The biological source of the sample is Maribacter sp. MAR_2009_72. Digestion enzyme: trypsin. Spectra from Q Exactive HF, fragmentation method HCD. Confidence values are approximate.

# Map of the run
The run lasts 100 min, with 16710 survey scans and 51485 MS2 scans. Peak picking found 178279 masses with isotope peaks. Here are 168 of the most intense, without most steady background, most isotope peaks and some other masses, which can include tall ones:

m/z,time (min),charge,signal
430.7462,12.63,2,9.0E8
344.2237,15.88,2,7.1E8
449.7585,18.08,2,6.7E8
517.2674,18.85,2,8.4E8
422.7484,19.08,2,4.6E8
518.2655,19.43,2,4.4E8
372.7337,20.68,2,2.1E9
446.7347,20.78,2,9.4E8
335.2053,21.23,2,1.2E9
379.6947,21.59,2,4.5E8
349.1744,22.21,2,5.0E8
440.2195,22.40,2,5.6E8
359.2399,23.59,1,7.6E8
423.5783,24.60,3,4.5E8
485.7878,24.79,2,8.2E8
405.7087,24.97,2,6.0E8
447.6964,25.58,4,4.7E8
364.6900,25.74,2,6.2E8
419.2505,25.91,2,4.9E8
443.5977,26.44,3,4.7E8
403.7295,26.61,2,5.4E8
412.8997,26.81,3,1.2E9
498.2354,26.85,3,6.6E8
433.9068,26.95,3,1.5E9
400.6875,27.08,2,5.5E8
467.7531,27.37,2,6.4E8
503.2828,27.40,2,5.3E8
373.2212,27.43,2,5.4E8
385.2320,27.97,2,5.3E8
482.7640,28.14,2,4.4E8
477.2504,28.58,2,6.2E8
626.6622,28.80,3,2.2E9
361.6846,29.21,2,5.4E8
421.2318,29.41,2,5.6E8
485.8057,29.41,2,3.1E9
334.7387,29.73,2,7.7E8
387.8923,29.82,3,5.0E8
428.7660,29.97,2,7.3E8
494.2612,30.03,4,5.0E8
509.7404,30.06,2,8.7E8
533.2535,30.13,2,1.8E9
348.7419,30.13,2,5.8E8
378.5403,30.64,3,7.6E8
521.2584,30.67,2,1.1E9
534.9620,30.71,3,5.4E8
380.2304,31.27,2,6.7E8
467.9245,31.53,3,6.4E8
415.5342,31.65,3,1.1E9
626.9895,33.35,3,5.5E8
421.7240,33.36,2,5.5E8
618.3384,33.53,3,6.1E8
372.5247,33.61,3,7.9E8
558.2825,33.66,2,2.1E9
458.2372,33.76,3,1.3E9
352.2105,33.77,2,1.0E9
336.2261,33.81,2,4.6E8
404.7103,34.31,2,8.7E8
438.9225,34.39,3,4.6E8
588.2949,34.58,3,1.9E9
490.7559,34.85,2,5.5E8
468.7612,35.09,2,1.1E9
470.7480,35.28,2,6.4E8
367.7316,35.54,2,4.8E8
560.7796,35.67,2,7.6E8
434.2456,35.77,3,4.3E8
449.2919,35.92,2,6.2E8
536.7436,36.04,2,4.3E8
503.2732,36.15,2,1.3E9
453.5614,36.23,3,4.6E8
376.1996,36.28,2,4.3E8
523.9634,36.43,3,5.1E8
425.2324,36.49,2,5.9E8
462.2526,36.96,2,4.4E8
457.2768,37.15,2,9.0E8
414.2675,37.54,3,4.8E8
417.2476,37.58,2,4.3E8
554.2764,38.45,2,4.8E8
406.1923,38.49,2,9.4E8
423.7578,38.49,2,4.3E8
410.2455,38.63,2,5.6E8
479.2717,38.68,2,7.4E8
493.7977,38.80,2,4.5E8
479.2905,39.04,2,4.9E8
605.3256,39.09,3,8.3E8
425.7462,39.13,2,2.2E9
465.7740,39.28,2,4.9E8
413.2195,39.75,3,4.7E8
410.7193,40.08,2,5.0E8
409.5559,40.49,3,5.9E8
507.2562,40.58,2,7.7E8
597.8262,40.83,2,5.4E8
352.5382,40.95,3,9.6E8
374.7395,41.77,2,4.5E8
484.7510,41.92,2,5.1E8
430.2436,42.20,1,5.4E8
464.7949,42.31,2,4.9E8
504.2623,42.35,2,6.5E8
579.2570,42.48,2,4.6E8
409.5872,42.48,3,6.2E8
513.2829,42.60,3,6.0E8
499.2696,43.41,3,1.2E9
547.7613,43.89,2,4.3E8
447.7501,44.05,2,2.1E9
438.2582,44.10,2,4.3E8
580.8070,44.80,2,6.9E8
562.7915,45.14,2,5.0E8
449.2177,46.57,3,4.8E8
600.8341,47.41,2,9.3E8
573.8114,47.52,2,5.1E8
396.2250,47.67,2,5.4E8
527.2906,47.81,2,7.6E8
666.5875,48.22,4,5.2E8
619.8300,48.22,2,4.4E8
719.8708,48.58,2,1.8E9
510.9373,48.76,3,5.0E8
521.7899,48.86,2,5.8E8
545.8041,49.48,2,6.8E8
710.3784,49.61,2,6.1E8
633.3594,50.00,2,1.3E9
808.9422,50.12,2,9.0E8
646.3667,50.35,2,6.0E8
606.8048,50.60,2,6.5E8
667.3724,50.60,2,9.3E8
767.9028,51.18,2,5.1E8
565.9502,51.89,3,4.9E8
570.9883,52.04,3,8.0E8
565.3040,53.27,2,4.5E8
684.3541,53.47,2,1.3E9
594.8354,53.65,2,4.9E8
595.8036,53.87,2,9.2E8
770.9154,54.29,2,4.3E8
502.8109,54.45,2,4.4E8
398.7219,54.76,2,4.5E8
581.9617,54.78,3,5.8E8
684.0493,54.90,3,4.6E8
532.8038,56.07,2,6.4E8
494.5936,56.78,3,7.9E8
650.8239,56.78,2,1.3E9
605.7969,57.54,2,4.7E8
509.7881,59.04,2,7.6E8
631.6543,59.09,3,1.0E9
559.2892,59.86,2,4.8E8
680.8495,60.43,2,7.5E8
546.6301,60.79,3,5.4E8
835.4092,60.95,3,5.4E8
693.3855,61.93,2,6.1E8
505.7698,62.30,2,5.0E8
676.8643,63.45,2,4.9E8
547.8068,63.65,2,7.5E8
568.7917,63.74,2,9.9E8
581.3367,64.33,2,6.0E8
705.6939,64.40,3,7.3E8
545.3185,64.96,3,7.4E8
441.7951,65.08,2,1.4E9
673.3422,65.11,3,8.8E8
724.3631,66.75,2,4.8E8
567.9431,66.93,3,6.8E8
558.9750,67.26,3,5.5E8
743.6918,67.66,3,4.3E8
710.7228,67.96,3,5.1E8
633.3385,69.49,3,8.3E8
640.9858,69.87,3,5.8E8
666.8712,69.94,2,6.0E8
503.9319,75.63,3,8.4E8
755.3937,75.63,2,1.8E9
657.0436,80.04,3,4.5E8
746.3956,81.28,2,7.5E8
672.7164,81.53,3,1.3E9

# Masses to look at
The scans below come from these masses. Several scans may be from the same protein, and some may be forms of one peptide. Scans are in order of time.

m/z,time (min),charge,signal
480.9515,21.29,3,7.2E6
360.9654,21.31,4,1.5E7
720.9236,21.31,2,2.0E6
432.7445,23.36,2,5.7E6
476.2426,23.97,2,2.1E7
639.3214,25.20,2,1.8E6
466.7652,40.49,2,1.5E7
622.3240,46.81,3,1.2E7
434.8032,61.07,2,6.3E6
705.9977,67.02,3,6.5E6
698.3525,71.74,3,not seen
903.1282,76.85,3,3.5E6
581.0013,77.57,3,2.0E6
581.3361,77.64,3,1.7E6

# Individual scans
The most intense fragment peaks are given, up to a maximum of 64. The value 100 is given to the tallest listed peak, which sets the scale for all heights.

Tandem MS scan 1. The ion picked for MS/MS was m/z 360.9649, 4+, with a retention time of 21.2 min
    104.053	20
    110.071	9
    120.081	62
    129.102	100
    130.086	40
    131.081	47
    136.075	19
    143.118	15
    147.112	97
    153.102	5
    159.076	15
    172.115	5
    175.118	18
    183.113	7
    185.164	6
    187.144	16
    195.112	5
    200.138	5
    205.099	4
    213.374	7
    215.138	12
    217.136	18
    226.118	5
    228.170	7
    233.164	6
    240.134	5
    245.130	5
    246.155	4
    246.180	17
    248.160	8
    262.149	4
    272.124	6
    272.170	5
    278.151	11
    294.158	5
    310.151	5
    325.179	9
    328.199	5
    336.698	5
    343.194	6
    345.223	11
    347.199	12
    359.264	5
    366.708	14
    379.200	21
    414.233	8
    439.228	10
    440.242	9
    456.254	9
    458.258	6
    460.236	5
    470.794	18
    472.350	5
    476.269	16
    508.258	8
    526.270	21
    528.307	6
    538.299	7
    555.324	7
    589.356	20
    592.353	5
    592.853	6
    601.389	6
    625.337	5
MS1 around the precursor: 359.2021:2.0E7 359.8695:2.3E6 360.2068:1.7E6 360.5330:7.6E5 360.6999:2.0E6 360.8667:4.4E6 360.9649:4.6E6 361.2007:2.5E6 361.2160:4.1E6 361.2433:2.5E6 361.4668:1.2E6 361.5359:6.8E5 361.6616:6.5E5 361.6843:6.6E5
Fragment ions: 129.10 is y1-18; 130.09 is y1-17; 131.08 is a2; 147.11 is y1; 159.08 is b2; 228.17 is y2-18; 240.13 is b3-18; 246.18 is y2; 343.19 is internal VKD; 359.26 is y3; 414.23 is internal AVKD; 470.79 is y8^2+; 472.35 is y4; 528.31 is y9^2+; 592.35 is y10^2+; 592.85 is y10^2+ iso1; 601.39 is y5
Proposed sequence: SAVKDPNKELIVK
Posterior probability: 99%
Also possible: -

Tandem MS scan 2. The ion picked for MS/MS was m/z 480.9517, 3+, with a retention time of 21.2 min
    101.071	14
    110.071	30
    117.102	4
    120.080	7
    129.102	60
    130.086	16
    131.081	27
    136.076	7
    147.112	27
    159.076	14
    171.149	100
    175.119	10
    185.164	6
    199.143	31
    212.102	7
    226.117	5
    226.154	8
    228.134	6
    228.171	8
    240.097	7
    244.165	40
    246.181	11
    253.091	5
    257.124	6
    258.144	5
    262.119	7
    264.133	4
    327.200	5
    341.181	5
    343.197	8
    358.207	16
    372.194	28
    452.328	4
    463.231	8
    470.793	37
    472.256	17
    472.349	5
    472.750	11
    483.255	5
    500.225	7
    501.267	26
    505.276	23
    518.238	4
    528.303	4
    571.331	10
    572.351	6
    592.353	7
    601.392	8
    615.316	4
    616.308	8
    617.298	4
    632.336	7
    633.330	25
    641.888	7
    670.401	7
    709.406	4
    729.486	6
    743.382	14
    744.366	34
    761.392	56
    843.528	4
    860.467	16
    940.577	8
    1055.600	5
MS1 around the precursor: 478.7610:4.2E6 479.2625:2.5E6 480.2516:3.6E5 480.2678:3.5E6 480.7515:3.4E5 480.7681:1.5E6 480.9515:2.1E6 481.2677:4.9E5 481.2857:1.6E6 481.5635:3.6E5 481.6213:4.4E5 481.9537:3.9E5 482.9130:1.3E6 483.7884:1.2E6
The same neutral mass as scan 1, in a different charge state and at about the same time. Shared peaks include scan 1's b2, y1, y2, y4, y5, y8^2+, y9^2+ and y10^2+.
Fragment ions: 129.10 is y1-18; 130.09 is y1-17; 131.08 is a2; 147.11 is y1; 159.08 is b2; 228.17 is y2-18; 246.18 is y2; 258.14 is b3; 341.18 is internal KDP; 343.20 is internal VKD; 470.79 is y8^2+; 472.35 is y4; 483.26 is b5-18; 501.27 is b5; 528.30 is y9^2+; 592.35 is y10^2+; 601.39 is y5; 641.89 is y11^2+; 729.49 is y6; 843.53 is y7; 940.58 is y8; 1055.60 is y9
Proposed sequence: SAVKDPNKELIVK
Posterior probability: 99%
Also possible: -
Probably mixed in: VVQQFNPK, 2+, precursor 480.27. Ions: 199.14 is b2; 244.17 is y2; 327.20 is b3; 358.21 is y3; 505.28 is y4; 633.33 is y5; 761.39 is y6

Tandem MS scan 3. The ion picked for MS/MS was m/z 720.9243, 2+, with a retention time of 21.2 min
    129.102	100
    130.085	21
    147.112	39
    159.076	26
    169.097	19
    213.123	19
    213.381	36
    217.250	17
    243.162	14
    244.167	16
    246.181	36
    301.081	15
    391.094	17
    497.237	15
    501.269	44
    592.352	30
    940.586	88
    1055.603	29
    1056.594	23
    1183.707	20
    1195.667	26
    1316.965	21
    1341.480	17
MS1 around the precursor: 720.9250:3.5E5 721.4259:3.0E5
The same neutral mass as scan 2, in a different charge state and at about the same time. Recurring here: scan 2's b2, b5, y1, y2, y8, y9 and y10^2+.
Fragment ions: 129.10 is y1-18; 130.09 is y1-17; 147.11 is y1; 159.08 is b2; 246.18 is y2; 501.27 is b5; 592.35 is y10^2+; 940.59 is y8; 1055.60 is y9; 1183.71 is y10; 1195.67 is b11
Proposed sequence: SAVKDPNKELIVK
Posterior probability: 99%
Also possible: -

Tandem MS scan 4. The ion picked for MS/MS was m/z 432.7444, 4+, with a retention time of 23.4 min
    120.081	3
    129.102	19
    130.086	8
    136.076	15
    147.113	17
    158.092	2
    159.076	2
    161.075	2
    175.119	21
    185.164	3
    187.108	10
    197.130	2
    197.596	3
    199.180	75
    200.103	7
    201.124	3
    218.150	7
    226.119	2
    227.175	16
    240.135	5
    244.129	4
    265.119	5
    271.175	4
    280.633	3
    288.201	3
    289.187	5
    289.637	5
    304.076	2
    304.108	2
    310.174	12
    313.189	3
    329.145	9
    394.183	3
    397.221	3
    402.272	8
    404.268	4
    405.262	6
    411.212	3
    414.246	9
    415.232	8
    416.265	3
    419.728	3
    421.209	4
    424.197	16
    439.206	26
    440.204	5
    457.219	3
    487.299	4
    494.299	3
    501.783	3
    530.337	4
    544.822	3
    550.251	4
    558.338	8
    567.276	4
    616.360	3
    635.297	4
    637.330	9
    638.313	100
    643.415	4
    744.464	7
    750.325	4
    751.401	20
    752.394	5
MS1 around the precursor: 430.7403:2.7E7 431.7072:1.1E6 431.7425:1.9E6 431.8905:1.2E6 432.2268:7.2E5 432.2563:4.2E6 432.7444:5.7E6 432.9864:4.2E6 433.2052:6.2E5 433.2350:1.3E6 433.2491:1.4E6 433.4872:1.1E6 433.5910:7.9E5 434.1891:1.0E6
Fragment ions: -
Proposed sequence: unassigned

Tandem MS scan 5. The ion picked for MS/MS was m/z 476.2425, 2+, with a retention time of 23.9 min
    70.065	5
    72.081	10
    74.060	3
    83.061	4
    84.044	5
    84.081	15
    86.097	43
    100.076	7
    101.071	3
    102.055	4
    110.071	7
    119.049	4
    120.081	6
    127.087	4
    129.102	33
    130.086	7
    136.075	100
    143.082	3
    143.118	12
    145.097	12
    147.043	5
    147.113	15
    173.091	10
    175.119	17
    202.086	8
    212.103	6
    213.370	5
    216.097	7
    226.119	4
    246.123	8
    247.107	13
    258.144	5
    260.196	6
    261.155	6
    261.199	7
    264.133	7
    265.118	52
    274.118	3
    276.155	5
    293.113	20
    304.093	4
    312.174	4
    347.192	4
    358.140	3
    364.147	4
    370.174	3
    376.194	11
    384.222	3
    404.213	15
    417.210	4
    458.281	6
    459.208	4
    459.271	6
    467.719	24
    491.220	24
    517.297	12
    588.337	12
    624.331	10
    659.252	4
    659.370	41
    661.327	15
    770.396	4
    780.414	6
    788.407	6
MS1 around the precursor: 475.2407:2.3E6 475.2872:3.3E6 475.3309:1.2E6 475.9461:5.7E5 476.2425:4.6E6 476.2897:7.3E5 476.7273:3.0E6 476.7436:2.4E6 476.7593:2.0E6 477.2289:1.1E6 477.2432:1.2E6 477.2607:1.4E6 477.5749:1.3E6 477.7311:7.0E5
Fragment ions: 84.04 is Imm-E-18; 84.08 is Imm-K-17; 86.10 is Imm-L/I; 102.06 is Imm-E; 129.10 is y1-18; 130.09 is y1-17; 136.08 is Imm-Y; 143.08 is internal AA; 147.11 is y1; 258.14 is y2-18; 265.12 is a2; 276.16 is y2; 293.11 is b2; 347.19 is y3; 364.15 is b3; 404.21 is y4; 517.30 is y5; 588.34 is y6; 659.37 is y7; 770.40 is y8-18; 788.41 is y8
Proposed sequence: YEAALGAEK
Posterior probability: 99%
Also possible: -

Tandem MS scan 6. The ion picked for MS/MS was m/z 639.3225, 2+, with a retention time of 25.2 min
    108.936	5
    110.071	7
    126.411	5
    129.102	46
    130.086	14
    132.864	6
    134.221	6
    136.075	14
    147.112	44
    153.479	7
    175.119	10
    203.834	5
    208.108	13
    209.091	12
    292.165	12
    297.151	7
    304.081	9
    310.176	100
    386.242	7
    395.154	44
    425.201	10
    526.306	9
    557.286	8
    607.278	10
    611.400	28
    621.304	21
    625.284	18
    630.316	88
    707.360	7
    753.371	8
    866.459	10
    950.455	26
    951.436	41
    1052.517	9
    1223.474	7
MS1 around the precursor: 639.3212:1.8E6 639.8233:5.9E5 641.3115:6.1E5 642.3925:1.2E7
Fragment ions: 129.10 is y1-18; 130.09 is y1-17; 136.08 is Imm-Y; 147.11 is y1; 208.11 is b2-18; 209.09 is b2-17; 292.17 is y2-18; 297.15 is b3; 310.18 is y2; 395.15 is b4-17; 425.20 is y3; 607.28 is y5-18; 625.28 is y5; 630.32 is p-18^2+; 707.36 is b7-17; 753.37 is y6; 866.46 is y7; 950.46 is b9-18; 951.44 is b9-17; 1052.52 is y9
Proposed sequence: QPADLKAEDYK
Posterior probability: 99%
Also possible: -

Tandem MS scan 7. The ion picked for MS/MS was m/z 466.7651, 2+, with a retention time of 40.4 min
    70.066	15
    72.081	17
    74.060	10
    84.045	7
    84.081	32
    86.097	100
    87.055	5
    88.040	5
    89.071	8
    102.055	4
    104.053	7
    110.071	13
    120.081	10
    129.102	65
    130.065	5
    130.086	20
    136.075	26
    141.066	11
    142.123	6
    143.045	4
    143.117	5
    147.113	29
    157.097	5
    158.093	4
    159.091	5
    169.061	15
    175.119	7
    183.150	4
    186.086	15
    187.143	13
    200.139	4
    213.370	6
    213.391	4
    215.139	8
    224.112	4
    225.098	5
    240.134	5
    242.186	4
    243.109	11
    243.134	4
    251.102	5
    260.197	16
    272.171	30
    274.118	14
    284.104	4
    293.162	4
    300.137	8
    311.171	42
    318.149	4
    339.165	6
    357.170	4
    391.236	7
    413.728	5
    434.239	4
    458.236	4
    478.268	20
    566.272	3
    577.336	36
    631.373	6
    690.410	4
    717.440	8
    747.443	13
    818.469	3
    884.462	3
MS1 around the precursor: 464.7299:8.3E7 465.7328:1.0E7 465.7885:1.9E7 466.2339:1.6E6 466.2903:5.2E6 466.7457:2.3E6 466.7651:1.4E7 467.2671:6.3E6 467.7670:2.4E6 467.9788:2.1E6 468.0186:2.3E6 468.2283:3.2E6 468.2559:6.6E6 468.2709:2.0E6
Fragment ions: 72.08 is Imm-V; 84.08 is Imm-K-17; 86.10 is Imm-L/I; 87.06 is Imm-N; 104.05 is Imm-M; 129.10 is y1-18; 130.09 is y1-17; 147.11 is y1; 158.09 is a2; 169.06 is b2-17; 186.09 is b2; 225.10 is b3-18; 242.19 is y2-18; 243.11 is b3; 260.20 is y2; 300.14 is internal VSM-18; 318.15 is internal VSM; 339.17 is b4-17; 391.24 is y3; 478.27 is y4; 577.34 is y5; 747.44 is y7
Proposed sequence: ANGLVSMIK
Posterior probability: 99%
Also possible: -

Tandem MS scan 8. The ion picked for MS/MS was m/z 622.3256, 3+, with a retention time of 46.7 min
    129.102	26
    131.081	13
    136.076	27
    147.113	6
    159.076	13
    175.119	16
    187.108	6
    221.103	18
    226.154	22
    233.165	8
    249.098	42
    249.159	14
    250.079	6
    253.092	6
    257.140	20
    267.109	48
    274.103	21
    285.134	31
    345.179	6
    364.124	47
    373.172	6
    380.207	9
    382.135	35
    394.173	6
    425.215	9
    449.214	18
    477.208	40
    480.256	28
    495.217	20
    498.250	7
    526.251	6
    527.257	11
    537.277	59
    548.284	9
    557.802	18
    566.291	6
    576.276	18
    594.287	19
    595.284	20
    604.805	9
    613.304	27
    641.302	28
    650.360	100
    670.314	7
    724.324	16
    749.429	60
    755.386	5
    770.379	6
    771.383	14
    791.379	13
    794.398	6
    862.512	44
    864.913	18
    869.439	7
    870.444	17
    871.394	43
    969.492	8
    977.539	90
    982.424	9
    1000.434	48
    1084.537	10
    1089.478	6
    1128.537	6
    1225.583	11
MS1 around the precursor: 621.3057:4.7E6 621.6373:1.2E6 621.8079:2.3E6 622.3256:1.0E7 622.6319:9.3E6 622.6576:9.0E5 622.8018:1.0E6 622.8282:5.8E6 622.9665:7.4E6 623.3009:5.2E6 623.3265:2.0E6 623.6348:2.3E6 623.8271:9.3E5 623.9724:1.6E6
Fragment ions: 136.08 is Imm-Y; 175.12 is y1; 249.16 is a2; 794.40 is y15^2+; 1089.48 is y10
Proposed sequence: YLSAVIKNEDDALEGAR as its M+1 isotope
Posterior probability: 35%
Also possible: -

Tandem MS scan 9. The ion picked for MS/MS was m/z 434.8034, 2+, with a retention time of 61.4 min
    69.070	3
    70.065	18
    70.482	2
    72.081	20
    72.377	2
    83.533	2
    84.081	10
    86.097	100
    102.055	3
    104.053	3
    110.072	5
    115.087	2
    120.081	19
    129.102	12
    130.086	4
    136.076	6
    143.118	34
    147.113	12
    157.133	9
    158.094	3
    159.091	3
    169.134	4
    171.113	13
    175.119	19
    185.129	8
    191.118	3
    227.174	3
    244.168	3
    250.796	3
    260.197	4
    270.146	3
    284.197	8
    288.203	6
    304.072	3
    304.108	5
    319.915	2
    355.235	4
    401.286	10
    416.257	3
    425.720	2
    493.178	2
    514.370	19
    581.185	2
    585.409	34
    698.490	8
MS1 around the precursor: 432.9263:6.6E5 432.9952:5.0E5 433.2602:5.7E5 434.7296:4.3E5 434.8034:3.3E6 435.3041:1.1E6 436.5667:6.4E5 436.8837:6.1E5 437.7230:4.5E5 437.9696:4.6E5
Fragment ions: 86.10 is Imm-L/I; 143.12 is a2; 157.13 is internal IA-28; 158.09 is y1-17; 171.11 is b2; 175.12 is y1; 185.13 is internal IA; 227.17 is internal II; 284.20 is b3; 288.20 is y2; 355.24 is b4; 401.29 is y3; 514.37 is y4; 585.41 is y5; 698.49 is y6
Proposed sequence: GIIAILIR
Posterior probability: 99%
Also possible: -

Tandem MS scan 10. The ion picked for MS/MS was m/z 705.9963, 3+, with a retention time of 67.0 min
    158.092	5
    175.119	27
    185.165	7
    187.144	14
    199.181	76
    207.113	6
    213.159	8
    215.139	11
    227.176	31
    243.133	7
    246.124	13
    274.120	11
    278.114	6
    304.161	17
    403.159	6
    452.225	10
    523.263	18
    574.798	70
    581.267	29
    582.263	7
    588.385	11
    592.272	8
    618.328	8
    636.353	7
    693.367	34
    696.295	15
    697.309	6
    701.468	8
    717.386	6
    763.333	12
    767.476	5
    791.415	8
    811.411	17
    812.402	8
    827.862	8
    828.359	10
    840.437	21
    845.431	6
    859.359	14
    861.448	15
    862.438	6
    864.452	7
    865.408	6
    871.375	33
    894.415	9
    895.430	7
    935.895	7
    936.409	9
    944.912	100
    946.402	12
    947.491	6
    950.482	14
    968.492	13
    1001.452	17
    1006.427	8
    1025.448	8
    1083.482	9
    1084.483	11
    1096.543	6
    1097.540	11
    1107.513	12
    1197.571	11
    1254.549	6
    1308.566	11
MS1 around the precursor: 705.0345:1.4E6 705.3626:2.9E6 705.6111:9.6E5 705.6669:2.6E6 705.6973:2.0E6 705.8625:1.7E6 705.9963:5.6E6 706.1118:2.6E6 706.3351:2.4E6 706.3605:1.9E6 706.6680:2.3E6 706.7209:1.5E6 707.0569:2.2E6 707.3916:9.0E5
Fragment ions: 158.09 is y1-17; 175.12 is y1; 199.18 is a2; 227.18 is b2; 278.11 is internal NY; 452.23 is y3; 581.27 is y4; 696.30 is y5; 697.31 is y10-17^2+; 763.33 is y11^2+; 827.86 is y12^2+; 828.36 is y12^2+ iso1; 859.36 is y6; 861.45 is b7; 871.38 is y13^2+; 944.91 is y14^2+; 1001.45 is y15^2+; 1006.43 is y7; 1254.55 is y9
Proposed sequence: LLFSEDRFTFYDENYR as its M+1 isotope
Posterior probability: 99%
Also possible: -

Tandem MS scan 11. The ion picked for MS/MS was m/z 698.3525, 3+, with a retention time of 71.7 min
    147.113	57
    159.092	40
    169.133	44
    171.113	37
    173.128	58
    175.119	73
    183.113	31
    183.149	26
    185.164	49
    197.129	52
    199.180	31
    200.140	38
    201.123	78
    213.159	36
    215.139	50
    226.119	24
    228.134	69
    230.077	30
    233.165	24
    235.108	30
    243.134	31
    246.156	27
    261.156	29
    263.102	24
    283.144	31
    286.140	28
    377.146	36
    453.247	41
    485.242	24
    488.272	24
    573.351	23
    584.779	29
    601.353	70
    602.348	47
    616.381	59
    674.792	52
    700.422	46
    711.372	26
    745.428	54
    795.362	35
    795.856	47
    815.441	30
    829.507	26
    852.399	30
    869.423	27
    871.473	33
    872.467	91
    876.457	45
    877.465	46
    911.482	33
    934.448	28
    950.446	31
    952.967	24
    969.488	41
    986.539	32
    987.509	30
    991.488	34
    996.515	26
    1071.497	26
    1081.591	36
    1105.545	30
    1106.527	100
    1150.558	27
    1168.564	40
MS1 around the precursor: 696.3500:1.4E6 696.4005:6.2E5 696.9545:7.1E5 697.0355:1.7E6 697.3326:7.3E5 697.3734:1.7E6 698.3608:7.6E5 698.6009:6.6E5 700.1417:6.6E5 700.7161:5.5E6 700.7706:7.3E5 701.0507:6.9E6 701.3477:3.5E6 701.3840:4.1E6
Fragment ions: -
Proposed sequence: none found

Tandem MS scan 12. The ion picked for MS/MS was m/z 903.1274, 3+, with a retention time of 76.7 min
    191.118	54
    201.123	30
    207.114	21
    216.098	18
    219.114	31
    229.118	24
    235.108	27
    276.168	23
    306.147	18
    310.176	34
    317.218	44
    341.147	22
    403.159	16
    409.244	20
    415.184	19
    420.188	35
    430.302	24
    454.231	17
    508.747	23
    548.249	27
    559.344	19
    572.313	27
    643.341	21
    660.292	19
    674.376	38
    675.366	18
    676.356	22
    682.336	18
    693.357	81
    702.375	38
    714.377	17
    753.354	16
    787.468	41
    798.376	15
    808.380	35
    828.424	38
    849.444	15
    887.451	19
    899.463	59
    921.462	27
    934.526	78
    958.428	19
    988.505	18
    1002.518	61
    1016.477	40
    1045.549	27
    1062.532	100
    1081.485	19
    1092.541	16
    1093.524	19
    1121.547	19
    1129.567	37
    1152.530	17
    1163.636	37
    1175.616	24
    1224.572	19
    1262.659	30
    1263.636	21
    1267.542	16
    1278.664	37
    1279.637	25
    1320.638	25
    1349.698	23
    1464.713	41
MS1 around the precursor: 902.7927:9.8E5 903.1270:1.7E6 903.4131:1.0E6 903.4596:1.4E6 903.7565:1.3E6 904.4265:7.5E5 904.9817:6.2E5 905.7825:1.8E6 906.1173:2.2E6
Fragment ions: 191.12 is a2; 219.11 is b2; 306.15 is b3; 317.22 is y3; 341.15 is internal PQD; 403.16 is b4-17; 415.18 is internal LDAD; 420.19 is b4; 430.30 is y4; 454.23 is internal PQDI; 508.75 is b9^2+; 548.25 is b5; 559.34 is y5; 674.38 is y6; 787.47 is y7; 934.53 is y8; 1016.48 is b9; 1045.55 is y9-17; 1129.57 is b10; 1163.64 is y10; 1278.66 is y11; 1349.70 is y12; 1464.71 is y13
Proposed sequence: AFSNQKPQDILDADTQFIDEIGLK as its M+1 isotope
Posterior probability: 99%
Also possible: -

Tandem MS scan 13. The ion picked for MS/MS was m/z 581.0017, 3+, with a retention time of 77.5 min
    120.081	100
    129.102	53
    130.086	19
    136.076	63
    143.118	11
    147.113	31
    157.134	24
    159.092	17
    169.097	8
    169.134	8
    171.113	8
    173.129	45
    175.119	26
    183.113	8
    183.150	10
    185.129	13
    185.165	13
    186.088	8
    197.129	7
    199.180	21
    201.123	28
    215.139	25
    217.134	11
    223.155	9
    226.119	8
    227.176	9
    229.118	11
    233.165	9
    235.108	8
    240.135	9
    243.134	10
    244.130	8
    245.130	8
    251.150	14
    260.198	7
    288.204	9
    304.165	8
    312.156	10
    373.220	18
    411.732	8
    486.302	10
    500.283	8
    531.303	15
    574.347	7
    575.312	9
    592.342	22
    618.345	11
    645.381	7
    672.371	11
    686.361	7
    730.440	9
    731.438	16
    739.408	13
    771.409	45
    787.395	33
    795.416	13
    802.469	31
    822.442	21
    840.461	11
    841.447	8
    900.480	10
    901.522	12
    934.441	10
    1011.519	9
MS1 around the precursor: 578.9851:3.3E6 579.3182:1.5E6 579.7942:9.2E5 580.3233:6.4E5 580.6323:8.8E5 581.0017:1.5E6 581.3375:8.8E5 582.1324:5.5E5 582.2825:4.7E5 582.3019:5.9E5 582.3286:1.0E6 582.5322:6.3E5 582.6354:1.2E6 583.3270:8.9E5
Fragment ions: 120.08 is Imm-F; 129.10 is y1-18; 130.09 is y1-17; 147.11 is y1; 223.16 is a2; 244.13 is y2-18; 251.15 is b2; 411.73 is b7-18^2+; 592.34 is b5; 618.35 is y5; 731.44 is y6; 739.41 is b6; 802.47 is y7; 822.44 is b7-18; 840.46 is b7; 901.52 is y8
Proposed sequence: HLLIDFTVALDKLDK
Posterior probability: 99%
Also possible: -

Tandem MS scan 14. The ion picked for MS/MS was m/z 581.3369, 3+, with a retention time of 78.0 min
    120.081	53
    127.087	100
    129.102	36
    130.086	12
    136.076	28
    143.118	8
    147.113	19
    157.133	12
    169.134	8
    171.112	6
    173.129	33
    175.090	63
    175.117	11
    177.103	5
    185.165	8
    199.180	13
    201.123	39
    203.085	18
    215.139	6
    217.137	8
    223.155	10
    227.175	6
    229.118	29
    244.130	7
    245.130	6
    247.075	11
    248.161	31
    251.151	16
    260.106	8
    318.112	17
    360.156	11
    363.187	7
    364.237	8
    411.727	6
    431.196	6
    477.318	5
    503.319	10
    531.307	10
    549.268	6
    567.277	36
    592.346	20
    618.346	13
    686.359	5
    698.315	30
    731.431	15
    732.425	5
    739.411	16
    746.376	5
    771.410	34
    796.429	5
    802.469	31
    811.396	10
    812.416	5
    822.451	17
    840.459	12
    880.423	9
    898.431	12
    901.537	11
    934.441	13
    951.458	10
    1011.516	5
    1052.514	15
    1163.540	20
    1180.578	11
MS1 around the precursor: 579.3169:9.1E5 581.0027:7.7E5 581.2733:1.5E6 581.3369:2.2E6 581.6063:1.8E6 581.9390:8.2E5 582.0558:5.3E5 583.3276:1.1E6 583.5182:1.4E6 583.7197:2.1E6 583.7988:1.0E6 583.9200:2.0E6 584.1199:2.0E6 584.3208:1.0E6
Fragment ions: 120.08 is Imm-F; 129.10 is y1-18; 130.09 is y1-17; 147.11 is y1; 223.16 is a2; 244.13 is y2-18; 251.15 is b2; 364.24 is b3; 411.73 is b7-18^2+; 477.32 is b4; 503.32 is y4; 592.35 is b5; 618.35 is y5; 731.43 is y6; 739.41 is b6; 802.47 is y7; 822.45 is b7-18; 840.46 is b7; 901.54 is y8
Proposed sequence: HLLIDFTVALDKLDK as its M+1 isotope
Posterior probability: 99%
Also possible: -

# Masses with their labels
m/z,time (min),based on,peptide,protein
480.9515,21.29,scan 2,SAVKDPNKELIVK,-
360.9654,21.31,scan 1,SAVKDPNKELIVK,-
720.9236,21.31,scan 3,SAVKDPNKELIVK,-
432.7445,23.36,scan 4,unassigned,-
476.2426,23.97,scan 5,YEAALGAEK,-
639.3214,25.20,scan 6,QPADLKAEDYK,-
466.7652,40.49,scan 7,ANGLVSMIK,Cysteine desulfuration protein SufE (A0A1H4LDU6)
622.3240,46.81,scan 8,YLSAVIKNEDDALEGAR as its M+1 isotope (only a guess),-
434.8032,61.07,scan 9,GIIAILIR,Cysteine desulfuration protein SufE (A0A1H4LDU6)
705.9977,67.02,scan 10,LLFSEDRFTFYDENYR as its M+1 isotope,-
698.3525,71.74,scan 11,unassigned,-
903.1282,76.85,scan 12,AFSNQKPQDILDADTQFIDEIGLK as its M+1 isotope,Cysteine desulfuration protein SufE (A0A1H4LDU6)
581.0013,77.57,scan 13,HLLIDFTVALDKLDK,-
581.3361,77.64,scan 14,HLLIDFTVALDKLDK as its M+1 isotope,-

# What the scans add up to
- Scans 7, 9 and 12: 3 peptides of Cysteine desulfuration protein SufE (SAMN05192540_1277, A0A1H4LDU6, Maribacter dokdonensis). These scans cover residues 79-110 and 118-126 of its 141 residues.